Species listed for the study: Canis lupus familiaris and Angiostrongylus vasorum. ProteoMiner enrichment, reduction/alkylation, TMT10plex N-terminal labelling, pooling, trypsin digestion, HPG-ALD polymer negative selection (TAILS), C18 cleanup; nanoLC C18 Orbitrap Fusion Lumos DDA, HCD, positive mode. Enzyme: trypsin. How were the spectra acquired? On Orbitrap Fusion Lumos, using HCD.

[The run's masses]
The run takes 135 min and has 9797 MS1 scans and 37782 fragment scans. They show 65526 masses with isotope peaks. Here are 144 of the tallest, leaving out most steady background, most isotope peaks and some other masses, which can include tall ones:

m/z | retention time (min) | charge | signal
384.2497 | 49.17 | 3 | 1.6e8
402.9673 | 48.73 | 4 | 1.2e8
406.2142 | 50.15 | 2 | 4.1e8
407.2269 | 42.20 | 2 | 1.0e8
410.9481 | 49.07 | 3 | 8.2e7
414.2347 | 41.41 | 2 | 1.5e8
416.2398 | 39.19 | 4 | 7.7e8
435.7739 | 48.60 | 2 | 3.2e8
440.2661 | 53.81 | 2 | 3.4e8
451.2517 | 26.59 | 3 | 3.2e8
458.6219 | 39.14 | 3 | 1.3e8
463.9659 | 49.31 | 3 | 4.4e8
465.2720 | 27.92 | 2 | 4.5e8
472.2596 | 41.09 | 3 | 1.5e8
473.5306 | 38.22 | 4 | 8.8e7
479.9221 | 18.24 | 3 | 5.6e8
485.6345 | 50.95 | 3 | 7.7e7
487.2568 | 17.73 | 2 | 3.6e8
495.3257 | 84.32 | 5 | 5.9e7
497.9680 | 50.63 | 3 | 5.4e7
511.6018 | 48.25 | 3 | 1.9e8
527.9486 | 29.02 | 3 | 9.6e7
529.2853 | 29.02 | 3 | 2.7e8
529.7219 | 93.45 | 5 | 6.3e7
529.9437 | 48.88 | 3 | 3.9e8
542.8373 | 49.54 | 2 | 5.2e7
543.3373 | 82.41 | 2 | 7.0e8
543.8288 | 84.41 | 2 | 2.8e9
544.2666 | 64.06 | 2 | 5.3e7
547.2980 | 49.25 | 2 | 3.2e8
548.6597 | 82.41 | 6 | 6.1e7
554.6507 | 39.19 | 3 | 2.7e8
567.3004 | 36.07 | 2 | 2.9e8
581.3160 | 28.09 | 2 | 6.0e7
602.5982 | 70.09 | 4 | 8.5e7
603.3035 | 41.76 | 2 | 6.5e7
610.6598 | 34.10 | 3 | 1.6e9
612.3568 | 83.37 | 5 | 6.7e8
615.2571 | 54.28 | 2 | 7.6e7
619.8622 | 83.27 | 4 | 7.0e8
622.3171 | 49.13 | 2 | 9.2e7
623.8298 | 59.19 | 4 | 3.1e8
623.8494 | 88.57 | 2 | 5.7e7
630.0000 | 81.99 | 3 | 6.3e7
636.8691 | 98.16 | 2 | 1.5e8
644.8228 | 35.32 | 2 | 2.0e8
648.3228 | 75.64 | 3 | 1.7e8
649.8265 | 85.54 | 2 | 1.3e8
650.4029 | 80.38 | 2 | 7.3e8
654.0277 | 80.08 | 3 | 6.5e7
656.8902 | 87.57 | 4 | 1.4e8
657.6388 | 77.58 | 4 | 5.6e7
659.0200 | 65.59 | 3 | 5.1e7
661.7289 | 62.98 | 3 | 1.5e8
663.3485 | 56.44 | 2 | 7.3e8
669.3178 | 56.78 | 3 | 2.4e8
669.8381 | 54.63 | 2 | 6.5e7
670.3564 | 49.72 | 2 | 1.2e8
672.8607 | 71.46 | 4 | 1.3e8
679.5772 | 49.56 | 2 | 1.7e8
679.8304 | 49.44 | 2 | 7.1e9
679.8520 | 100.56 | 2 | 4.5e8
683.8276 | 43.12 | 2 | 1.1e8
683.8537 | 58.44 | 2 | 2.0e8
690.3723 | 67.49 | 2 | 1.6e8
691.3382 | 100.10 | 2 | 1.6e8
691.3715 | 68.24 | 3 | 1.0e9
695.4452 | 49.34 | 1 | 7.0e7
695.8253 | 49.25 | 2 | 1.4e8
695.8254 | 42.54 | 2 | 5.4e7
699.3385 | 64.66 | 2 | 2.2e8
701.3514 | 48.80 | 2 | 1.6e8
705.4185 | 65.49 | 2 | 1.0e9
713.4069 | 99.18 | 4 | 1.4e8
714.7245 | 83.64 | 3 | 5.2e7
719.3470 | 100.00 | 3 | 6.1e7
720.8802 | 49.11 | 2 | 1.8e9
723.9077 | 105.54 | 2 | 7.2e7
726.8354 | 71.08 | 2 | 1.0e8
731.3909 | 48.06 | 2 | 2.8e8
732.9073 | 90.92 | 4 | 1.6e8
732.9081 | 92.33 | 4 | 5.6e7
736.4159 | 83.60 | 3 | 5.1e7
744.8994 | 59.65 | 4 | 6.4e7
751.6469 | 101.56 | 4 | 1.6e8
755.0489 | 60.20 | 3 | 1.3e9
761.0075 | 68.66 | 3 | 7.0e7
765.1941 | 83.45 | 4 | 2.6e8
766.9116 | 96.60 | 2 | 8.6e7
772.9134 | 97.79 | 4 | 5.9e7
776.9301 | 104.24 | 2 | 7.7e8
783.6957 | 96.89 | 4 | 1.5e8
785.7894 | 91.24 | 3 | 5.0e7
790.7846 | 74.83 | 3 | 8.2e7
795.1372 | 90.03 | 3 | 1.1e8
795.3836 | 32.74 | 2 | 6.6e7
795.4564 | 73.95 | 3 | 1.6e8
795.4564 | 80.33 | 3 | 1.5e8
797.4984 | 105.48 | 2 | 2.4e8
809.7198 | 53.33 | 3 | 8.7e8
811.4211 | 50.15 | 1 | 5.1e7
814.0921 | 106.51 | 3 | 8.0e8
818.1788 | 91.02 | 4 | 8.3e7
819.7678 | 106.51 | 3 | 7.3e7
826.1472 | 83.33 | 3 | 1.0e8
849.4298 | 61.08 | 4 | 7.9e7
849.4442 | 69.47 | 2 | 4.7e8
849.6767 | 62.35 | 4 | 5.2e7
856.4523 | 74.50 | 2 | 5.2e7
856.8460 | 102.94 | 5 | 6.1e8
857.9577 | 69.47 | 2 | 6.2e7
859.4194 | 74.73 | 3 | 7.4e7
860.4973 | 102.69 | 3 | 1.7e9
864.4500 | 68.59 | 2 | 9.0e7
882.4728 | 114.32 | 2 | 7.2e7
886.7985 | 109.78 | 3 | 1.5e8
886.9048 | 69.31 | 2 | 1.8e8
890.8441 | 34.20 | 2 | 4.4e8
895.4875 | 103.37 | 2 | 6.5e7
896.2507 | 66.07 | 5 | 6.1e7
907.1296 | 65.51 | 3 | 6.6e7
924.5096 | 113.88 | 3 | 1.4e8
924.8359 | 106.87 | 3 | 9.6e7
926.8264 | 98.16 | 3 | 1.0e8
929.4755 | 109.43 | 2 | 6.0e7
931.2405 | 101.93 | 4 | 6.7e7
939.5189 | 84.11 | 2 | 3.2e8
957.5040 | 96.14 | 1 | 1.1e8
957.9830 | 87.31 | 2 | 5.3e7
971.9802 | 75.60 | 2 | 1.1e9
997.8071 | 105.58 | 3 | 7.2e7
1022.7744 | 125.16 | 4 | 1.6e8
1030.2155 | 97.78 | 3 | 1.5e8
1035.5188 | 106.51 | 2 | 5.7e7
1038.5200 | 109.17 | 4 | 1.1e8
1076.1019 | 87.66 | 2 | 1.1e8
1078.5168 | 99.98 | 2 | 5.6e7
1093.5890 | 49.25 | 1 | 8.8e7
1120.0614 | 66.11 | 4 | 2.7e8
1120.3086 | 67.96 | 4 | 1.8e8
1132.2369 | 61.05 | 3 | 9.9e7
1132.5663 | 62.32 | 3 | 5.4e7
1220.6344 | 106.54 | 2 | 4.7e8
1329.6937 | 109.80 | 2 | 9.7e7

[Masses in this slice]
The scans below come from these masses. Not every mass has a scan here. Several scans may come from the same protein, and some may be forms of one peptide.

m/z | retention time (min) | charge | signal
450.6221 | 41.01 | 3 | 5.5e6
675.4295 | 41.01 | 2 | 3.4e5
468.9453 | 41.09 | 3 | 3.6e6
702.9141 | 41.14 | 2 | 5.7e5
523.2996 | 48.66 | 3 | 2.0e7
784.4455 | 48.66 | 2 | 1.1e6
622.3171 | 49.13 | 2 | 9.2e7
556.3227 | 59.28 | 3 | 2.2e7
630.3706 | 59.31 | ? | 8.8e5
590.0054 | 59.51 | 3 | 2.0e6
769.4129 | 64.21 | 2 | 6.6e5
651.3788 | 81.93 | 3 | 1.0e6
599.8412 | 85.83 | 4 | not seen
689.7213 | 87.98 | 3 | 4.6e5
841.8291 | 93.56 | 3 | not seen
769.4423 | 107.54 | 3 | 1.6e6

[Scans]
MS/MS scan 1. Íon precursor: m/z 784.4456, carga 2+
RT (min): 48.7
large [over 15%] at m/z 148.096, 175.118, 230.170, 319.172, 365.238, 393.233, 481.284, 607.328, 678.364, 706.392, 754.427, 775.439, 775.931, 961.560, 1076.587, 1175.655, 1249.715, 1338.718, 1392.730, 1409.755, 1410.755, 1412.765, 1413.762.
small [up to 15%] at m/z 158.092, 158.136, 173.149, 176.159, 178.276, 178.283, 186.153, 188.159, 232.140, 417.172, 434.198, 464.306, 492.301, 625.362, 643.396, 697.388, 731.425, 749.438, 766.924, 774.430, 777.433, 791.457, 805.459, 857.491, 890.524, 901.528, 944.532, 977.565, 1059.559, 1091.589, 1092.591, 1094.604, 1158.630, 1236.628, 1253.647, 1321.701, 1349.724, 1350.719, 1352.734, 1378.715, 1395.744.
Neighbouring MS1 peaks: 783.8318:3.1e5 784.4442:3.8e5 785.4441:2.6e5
Plausible peptides:
1. [+229.1629]-YVDAVK[+229.1629]DSGR, 99%
What each peak is:
y3+: 319.172
y7+: 961.560
cleaved tag: 230.170
b3+: 607.328
p-NH3++: 775.931
b1+: 393.233
b7+: 1249.715
y9+: 1175.655
y7++: 481.284
y8+: 1076.587
a1+: 365.238
y1+: 175.118
b4+: 678.364
p-H2O++: 775.439
y7-NH3+: 944.532
b2+: 492.301
int(DAVK[+229.1629]): 643.396
b5+: 777.433
b7++: 625.362
y8-NH3+: 1059.559
y6+: 890.524
y4+: 434.198
a2+: 464.306
y9-NH3+: 1158.630
y5+: 791.457
y5-NH3+: 774.430
y2+: 232.140
y1-NH3+: 158.092
b9++: 697.388
a5+: 749.438
y4-NH3+: 417.172

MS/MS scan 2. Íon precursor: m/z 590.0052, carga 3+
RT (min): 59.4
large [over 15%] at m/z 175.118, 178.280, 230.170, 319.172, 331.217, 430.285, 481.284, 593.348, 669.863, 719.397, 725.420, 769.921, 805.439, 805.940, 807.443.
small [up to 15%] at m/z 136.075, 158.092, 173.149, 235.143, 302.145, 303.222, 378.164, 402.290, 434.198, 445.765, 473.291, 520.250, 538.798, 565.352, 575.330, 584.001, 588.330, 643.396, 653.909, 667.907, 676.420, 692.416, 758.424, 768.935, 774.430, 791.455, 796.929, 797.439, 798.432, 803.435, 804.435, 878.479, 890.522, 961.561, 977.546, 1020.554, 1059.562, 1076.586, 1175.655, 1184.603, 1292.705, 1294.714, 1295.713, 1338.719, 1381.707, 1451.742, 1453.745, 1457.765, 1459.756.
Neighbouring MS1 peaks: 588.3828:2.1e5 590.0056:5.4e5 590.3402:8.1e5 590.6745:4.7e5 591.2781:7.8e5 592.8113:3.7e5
Compared with scan 1, this peptide measures about 200.12 Da heavier. Recurring here: scan 1's y3+, y4+, y5+, y6+, y7+, y7++, y8+ and y9+. Moved by the same mass: that scan's b1+ to 593.348 (b3+ here), b2+ to 692.416 (b4+ here), b3+ to 807.443 (b5+ here), b4+ to 878.479 (b6+ here), b5+ to 977.546 (b7+ here).
Plausible peptides:
1. [+229.1629]-TVYVDAVK[+229.1629]DSGR, 99%
What each peak is:
y7++: 481.284
b5+: 807.443
y3+: 319.172
b9++: 725.420
cleaved tag: 230.170
b3+: 593.348
b2+: 430.285
b1+: 331.217
y1+: 175.118
y11++: 719.397
y10++: 669.863
b6+: 878.479
y8+: 1076.586
int(DAVK[+229.1629]): 643.396
b8++: 667.907
b11++: 797.439
b4+: 692.416
p-H2O+++: 584.001
y10+: 1338.719
y9+: 1175.655
b10++: 768.935
a1+: 303.222
y1-NH3+: 158.092
y5+: 791.455
y7+: 961.561
y8-NH3+: 1059.562
y5-NH3+: 774.430
b7+: 977.546
y9++: 588.330
y3-NH3+: 302.145
immonium Y: 136.075
y8++: 538.798
a2+: 402.290
int(K[+229.1629]D): 473.291
y6+: 890.522
y6++: 445.765
a3+: 565.352
y4+: 434.198
int(YVD): 378.164

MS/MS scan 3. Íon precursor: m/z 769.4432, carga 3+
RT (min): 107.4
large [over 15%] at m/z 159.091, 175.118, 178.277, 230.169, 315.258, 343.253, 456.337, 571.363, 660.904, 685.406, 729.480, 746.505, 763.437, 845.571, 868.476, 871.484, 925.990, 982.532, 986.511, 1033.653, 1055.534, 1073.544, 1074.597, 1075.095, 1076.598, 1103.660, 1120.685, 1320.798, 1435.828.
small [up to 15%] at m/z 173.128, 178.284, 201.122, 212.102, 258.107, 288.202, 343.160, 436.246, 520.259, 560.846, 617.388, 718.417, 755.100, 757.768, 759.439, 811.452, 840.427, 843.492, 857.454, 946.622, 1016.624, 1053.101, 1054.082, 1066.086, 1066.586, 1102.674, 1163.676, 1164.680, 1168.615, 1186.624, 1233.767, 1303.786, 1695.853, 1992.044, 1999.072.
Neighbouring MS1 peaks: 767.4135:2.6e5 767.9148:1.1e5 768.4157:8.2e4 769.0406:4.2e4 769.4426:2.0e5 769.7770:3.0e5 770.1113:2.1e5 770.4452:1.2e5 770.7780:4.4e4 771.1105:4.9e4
Plausible peptides:
1. [+229.1629]-LLDNWDSLSSTVTK[+229.1629]LR, 99%
What each peak is:
cleaved tag: 230.169
y8+: 1120.685
b4+: 685.406
b1+: 343.253
b3+: 571.363
b6+: 986.511
immonium W: 159.091
y10++: 660.904
y7+: 1033.653
b7+: 1073.544
y1+: 175.118
p-H2O+++: 763.437
a1+: 315.258
y10+: 1320.798
y11+: 1435.828
y8-NH3+: 1103.660
b7-H2O+: 1055.534
y4+: 746.505
b2+: 456.337
y13++: 868.476
y15++: 982.532
y14++: 925.990
y5+: 845.571
y4-NH3+: 729.480
b5+: 871.484
int(SL): 201.122
y9+: 1233.767
y6+: 946.622
y9++: 617.388
y8++: 560.846
y11++: 718.417
int(SL-CO): 173.128
y7-NH3+: 1016.624
a5+: 843.492
y2+: 288.202
y8-H2O+: 1102.674
int(LDN): 343.160
b8+: 1186.624
b8-H2O+: 1168.615
y12++: 811.452

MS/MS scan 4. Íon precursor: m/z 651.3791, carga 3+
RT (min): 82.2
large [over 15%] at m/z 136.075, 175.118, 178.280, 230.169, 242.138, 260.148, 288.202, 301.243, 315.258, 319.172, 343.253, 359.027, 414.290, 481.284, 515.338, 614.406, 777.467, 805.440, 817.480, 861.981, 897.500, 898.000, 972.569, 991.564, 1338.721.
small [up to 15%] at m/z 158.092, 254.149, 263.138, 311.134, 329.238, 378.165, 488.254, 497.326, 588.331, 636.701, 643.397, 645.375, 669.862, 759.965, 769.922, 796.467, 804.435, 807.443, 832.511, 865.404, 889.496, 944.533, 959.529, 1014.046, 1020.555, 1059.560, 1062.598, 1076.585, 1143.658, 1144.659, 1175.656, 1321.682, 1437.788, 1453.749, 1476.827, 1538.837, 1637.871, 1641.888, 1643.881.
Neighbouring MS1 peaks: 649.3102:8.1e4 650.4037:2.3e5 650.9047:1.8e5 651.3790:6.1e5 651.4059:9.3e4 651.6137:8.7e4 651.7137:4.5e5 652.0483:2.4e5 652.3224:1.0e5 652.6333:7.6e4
Against scan 2, this peptide measures about 184.12 Da heavier. Recurring here: scan 2's y1+, y3+, y7++, y8+, y9+, y9++, y10+ and y10++. Shifted by that mass: scan 2's b1+ to 515.338 (b3+ here), b2+ to 614.406 (b4+ here), b3+ to 777.467 (b5+ here), b5+ to 991.564 (b7+ here), b6+ to 1062.598 (b8+ here).
Plausible peptides:
1. [+229.1629]-LATVYVDAVK[+229.1629]DSGR, 99%
What each peak is:
cleaved tag: 230.169
y7++: 481.284
y3+: 319.172
b11++: 817.480
b7+: 991.564
b4+: 614.406
y1+: 175.118
y13++: 805.440
b1+: 343.253
b5+: 777.467
b3+: 515.338
a1+: 315.258
immonium Y: 136.075
y10+: 1338.721
b2+: 414.290
y9+: 1175.656
b9-H2O+ M+1: 1144.659
y12++: 769.922
b9-H2O+: 1143.658
int(DAVK[+229.1629]): 643.397
p-H2O+++: 645.375
y8+: 1076.585
y10++: 669.862
y1-NH3+: 158.092
b10++: 759.965
y8-NH3+: 1059.560
y11+: 1437.788
y7-NH3+: 944.533
y12+: 1538.837
b3-H2O+: 497.326
int(VY): 263.138
y10-NH3+: 1321.682
int(YVD): 378.165
b8+: 1062.598
y9++: 588.331

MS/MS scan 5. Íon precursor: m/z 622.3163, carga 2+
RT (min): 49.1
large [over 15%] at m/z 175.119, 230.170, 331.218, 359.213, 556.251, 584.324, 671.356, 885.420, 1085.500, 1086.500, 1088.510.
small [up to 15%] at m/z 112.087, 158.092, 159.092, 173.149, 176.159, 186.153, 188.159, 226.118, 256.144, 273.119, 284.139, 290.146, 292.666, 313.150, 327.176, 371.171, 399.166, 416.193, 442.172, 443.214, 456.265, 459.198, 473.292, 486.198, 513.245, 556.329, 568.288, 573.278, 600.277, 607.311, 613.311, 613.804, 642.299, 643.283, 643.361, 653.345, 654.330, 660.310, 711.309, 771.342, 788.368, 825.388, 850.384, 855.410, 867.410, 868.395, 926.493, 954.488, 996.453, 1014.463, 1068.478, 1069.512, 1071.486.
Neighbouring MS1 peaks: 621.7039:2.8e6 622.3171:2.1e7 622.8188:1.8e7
Plausible peptides:
1. [+229.1629]-EPQSPWDR, 99%
What each peak is:
y7+: 885.420
b1+: 359.213
y1+: 175.119
cleaved tag: 230.170
a1+: 331.218
b4+: 671.356
b3+: 584.324
y4-NH3+: 556.251
y4+: 573.278
b7+: 1069.512
a4+: 643.361
b4-H2O+: 653.345
y5+: 660.310
int(PWD): 399.166
int(PW): 284.139
int(PQS): 313.150
y7-NH3+: 868.395
int(PQSPWD): 711.309
int(PQ): 226.118
int(PW-CO): 256.144
a3+: 556.329
p-H2O++: 613.311
int(SPWD): 486.198
y5-NH3+: 643.283
y6+: 788.368
a6+: 926.493
b2+: 456.265
y2-NH3+: 273.119
y1-NH3+: 158.092
y7-H2O+: 867.410
b6+: 954.488
y2+: 290.146
y3-NH3+: 459.198
immonium W: 159.092
y6-NH3+: 771.342
b4-NH3+: 654.330
p-NH3++: 613.804
int(SPW): 371.171
y7++: 443.214
immonium R-NH3: 112.087
y5-H2O+: 642.299

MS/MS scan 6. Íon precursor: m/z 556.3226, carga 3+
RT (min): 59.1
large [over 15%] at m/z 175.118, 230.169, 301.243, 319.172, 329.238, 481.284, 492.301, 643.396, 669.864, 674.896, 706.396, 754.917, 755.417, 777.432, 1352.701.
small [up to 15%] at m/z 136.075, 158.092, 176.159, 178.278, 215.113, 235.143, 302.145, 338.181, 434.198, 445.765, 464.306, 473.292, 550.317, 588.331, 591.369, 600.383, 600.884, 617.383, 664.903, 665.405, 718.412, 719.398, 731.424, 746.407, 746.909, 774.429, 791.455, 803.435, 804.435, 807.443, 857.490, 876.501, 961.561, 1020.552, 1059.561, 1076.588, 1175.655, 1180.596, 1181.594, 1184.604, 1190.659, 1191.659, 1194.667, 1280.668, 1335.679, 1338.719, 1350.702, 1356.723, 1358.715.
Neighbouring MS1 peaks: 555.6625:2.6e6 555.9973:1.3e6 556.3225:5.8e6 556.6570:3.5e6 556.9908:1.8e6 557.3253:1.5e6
Compared with scan 1, this peptide measures about 99.07 Da heavier. The peaks in common include scan 1's y1+, y3+, y4+, y5+, y7+, y7++, y8+ and y9+. Shifted by that mass: scan 1's b1+ to 492.301 (b2+ here), b2+ to 591.369 (b3+ here), b3+ to 706.396 (b4+ here), b4+ to 777.432 (b5+ here), b5+ to 876.501 (b6+ here).
Plausible peptides:
1. [+229.1629]-VYVDAVK[+229.1629]DSGR, 99%
What each peak is:
y3+: 319.172
y7++: 481.284
b4+: 706.396
cleaved tag: 230.169
b8++: 674.896
b1+: 329.238
y10++: 669.864
b2+: 492.301
y1+: 175.118
a1+: 301.243
b5+: 777.432
int(DAVK[+229.1629]): 643.396
b3+: 591.369
b7++: 617.383
y8+: 1076.588
y1-NH3+: 158.092
immonium Y: 136.075
b6+: 876.501
y5-NH3+: 774.429
y9++: 588.331
y9+: 1175.655
y10+: 1338.719
y4+: 434.198
y7+: 961.561
y3-NH3+: 302.145
int(K[+229.1629]D): 473.292
b9++: 718.412
y2-NH3+: 215.113
y8-NH3+: 1059.561
y5+: 791.455
a2+: 464.306
p-H2O+++: 550.317
y6++: 445.765

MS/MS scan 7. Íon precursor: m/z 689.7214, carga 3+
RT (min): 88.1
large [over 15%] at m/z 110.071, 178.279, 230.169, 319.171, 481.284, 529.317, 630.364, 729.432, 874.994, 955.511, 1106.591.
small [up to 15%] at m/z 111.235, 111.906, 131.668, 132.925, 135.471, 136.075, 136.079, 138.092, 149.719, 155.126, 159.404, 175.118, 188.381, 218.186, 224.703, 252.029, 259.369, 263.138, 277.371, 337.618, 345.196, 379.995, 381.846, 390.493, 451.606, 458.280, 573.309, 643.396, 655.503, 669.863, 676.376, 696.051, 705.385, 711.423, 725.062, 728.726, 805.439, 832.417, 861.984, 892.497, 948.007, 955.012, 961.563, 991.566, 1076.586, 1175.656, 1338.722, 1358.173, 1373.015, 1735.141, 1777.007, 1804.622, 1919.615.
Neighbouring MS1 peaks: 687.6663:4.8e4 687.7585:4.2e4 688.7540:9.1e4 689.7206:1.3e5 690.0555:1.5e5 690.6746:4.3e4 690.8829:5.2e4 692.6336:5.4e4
Against scan 4, the neutral mass is about 115.03 Da heavier. The peaks in common include scan 4's y1+, y3+, y7++, y8+, y9+, y10+, y10++ and y13++. Shifted by that mass: that scan's b1+ to 458.280 (b2+ here), b2+ to 529.317 (b3+ here), b3+ to 630.364 (b4+ here), b4+ to 729.432 (b5+ here), b5+ to 892.497 (b6+ here).
Plausible peptides:
1. [+229.1629]-DLATVYVDAVK[+229.1629]DSGR, 99%
What each peak is:
y7++: 481.284
y3+: 319.171
b12++: 874.994
cleaved tag: 230.169
b5+: 729.432
b4+: 630.364
b3+: 529.317
b8+: 1106.591
y13++: 805.439
y10+: 1338.722
y1+: 175.118
b1+: 345.196
b6+: 892.497
y8+: 1076.586
immonium Y: 136.075
y7+: 961.563
b2+: 458.280
int(DAVK[+229.1629]): 643.396
int(VY): 263.138
y9+: 1175.656
y10++: 669.863
y14++: 861.984
b5-H2O+: 711.423
b7+: 991.566

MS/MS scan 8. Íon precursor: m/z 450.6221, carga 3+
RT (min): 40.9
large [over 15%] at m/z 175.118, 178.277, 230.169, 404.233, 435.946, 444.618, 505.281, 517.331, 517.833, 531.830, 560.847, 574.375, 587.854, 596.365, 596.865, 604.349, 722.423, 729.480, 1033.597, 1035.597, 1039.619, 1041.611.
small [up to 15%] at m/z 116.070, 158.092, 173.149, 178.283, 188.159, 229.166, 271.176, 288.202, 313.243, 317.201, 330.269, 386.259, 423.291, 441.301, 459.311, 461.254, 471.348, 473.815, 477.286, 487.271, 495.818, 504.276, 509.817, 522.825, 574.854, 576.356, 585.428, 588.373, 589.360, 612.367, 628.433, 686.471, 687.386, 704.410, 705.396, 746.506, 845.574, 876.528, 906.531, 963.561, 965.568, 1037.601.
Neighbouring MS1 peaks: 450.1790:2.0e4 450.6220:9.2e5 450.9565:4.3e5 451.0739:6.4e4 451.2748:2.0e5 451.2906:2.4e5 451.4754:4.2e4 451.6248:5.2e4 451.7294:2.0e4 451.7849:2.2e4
Against scan 3, this peptide measures about 956.46 Da lighter. Shared peaks include that scan's y1+, y2+, y4+ and y5+.
Plausible peptides:
1. [+229.1629]-SSTVTK[+229.1629]LR, 99%
What each peak is:
y1+: 175.118
cleaved tag: 230.169
b3+: 505.281
b6++: 531.830
b4+: 604.349
y4-NH3+: 729.480
p-H2O+++: 444.618
y7++: 517.331
b2+: 404.233
y3-NH3+: 628.433
a4+: 576.356
y1-NH3+: 158.092
y4+: 746.506
b5+: 705.396
b1+: 317.201
b3-H2O+: 487.271
b7++: 588.373
a3+: 477.286
y2-NH3+: 271.176
y5++: 423.291
b6-H2O++: 522.825
y2+: 288.202
b5-H2O+: 687.386
y6++: 473.815
y5+: 845.574

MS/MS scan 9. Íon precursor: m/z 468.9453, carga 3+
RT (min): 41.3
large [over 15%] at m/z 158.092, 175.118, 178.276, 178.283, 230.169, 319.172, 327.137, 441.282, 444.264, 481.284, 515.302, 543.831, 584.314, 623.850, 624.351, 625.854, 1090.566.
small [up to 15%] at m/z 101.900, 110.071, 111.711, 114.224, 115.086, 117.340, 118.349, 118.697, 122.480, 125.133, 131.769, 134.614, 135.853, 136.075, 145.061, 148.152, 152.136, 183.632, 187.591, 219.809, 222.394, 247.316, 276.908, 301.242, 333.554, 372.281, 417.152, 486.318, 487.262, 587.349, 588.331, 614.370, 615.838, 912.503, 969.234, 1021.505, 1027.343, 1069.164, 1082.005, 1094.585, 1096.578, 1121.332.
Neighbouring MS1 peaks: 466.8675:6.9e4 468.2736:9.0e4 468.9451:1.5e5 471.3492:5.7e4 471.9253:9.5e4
Relative to scan 1, this peptide measures about 163.06 Da lighter. The peaks in common include scan 1's y1+, y3+ and y7++. Moved by the same mass, divided by the ion's charge: scan 1's b3+ to 444.264 (b2+ here), b4+ to 515.302 (b3+ here), b5+ to 614.370 (b4+ here), b7++ to 543.831 (b6++ here).
Plausible peptides:
1. [+229.1629]-VDAVK[+229.1629]DSGR, 99%
What each peak is:
y3+: 319.172
cleaved tag: 230.169
b6++: 543.831
y1+: 175.118
y7++: 481.284
b2+: 444.264
y1-NH3+: 158.092
b3+: 515.302
b4+: 614.370
b5++: 486.318
b7++: 587.349
a1+: 301.242

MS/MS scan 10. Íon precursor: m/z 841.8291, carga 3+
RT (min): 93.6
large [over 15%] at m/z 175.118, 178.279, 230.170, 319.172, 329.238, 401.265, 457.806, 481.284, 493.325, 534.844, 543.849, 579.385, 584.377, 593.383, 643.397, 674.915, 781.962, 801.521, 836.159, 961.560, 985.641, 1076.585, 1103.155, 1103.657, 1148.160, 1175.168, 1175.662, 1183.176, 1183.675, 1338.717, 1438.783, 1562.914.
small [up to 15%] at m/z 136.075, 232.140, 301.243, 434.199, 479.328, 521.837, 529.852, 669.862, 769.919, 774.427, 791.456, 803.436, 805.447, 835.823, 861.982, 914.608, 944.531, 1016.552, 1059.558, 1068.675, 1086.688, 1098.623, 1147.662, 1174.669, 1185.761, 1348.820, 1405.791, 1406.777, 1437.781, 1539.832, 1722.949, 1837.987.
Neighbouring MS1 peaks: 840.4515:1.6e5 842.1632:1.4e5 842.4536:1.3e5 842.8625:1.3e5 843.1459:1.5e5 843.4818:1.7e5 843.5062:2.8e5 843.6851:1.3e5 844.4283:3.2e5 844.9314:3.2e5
Compared with scan 7, this peptide measures about 456.32 Da heavier. The peaks in common include that scan's y7+, y7++, y8+, y9+, y10+, y10++, y13++ and y14++. Shifted by that mass: that scan's b1+ to 801.521 (b3+ here), b2+ to 914.608 (b4+ here), b3+ to 985.641 (b5+ here), b4+ to 1086.688 (b6+ here), b5+ to 1185.761 (b7+ here).
Plausible peptides:
1. [+229.1629]-VK[+229.1629]DLATVYVDAVK[+229.1629]DSGR, 99%
What each peak is:
y3+: 319.172
y7++: 481.284
cleaved tag: 230.170
b6++: 543.849
b3++: 401.265
y9+: 1175.662
y7+: 961.560
b7++: 593.383
b14++ M+1: 1103.657
y10+: 1338.717
b3+: 801.521
b5++: 493.325
b10+: 1562.914
y8+: 1076.585
b14++: 1103.155
b10++: 781.962
b4++: 457.806
b8++: 674.915
b6-H2O++: 534.844
b5+: 985.641
int(DAVK[+229.1629]): 643.397
b1+: 329.238
y1+: 175.118
p-NH3+++: 836.159
y11+ M+1: 1438.783
b7-H2O++: 584.377
b6+: 1086.688
y14++: 861.982
y14+: 1722.949
b4+: 914.608
a1+: 301.243
b8+: 1348.820
y4+: 434.199
b7+: 1185.761
y7-NH3+: 944.531
y11+: 1437.781
immonium Y: 136.075
b6-H2O+: 1068.675
y5+: 791.456
y10++: 669.862
y5-NH3+: 774.427
y15+: 1837.987
p-H2O+++: 835.823
y2+: 232.140
y13++: 805.447
y8-NH3+: 1059.558
y12++: 769.919

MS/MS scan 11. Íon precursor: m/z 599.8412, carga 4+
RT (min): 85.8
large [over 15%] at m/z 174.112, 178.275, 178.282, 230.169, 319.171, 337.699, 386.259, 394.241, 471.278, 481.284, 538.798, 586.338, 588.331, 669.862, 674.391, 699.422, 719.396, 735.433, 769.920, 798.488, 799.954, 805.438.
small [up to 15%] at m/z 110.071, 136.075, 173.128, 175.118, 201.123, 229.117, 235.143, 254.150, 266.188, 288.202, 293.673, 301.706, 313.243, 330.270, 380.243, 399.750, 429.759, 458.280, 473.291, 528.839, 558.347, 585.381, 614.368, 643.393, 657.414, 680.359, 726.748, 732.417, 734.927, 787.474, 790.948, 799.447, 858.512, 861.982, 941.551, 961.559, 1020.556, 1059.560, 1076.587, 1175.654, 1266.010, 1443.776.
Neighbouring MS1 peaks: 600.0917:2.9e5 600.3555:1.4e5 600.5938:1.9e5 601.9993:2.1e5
Plausible peptides:
1. [+229.1629]-VK[+100.0160]DLATVYVDAVK[+229.1629]DSGR at M+2, 90%
What each peak is:
y10++: 669.862
cleaved tag: 230.169
y7++: 481.284
y12++: 769.920
y3+: 319.171
y8++: 538.798
y13++: 805.438
y9++: 588.331
y11++: 719.396
y1+: 175.118
immonium Y: 136.075
y8+: 1076.587
y9+: 1175.654
y7+: 961.559
y8-NH3+: 1059.560
y14++: 861.982
int(DAVK[+229.1629]): 643.393

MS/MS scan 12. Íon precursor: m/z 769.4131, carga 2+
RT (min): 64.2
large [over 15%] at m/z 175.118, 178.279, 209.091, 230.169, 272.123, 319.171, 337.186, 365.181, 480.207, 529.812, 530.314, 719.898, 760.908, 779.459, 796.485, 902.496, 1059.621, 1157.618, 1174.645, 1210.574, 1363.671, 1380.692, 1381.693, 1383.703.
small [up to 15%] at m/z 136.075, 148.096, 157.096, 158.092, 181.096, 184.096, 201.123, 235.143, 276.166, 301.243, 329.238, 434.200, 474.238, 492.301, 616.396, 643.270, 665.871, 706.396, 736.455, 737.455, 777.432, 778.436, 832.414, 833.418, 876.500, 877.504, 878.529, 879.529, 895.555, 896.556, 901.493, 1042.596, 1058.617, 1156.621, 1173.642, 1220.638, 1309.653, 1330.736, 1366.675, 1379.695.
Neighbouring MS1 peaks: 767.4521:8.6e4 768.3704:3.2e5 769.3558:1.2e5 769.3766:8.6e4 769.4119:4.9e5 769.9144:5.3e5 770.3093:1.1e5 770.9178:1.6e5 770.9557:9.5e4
Plausible peptides:
1. [+229.1629]-VYVDAVK[+100.0160]DSGR, 40%
2. something else, 60%
What each peak is:
cleaved tag: 230.169
y1+: 175.118
y3+: 319.171
b4+: 706.396
b1+: 329.238
a1+: 301.243
y7+: 832.414
immonium Y: 136.075
b2+: 492.301
b5+: 777.432
y4+: 434.200
y1-NH3+: 158.092
b6+: 876.500

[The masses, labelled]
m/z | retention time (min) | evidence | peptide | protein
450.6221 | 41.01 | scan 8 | [+229.1629]-SSTVTK[+229.1629]LR | APOA1
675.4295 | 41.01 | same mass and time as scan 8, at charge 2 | [+229.1629]-SSTVTK[+229.1629]LR | APOA1
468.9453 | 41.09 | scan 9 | [+229.1629]-VDAVK[+229.1629]DSGR | APOA1
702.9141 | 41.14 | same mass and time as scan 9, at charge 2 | [+229.1629]-VDAVK[+229.1629]DSGR | APOA1
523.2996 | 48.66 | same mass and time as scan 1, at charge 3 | [+229.1629]-YVDAVK[+229.1629]DSGR | APOA1
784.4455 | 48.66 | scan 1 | [+229.1629]-YVDAVK[+229.1629]DSGR | APOA1
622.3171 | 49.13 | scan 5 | [+229.1629]-EPQSPWDR | APOA1
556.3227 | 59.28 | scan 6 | [+229.1629]-VYVDAVK[+229.1629]DSGR | APOA1
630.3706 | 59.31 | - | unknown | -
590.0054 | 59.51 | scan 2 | [+229.1629]-TVYVDAVK[+229.1629]DSGR | APOA1
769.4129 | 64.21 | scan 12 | [+229.1629]-VYVDAVK[+100.0160]DSGR (only a guess) | APOA1, if the peptide is right
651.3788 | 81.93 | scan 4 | [+229.1629]-LATVYVDAVK[+229.1629]DSGR | APOA1
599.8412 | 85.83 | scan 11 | [+229.1629]-VK[+100.0160]DLATVYVDAVK[+229.1629]DSGR at M+2 | APOA1
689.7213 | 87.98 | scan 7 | [+229.1629]-DLATVYVDAVK[+229.1629]DSGR | APOA1
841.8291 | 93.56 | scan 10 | [+229.1629]-VK[+229.1629]DLATVYVDAVK[+229.1629]DSGR | APOA1
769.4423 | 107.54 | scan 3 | [+229.1629]-LLDNWDSLSSTVTK[+229.1629]LR | APOA1

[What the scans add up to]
- Scans 1, 2, 3, 4, 5, 6, 7, 8, 9, 10 and 11: 10 peptides of Apolipoprotein A-I (APOA1, P02648, Canis lupus). These scans cover residues 26-50 and 69-84 of its 266 residues. Scan 12 may belong here too.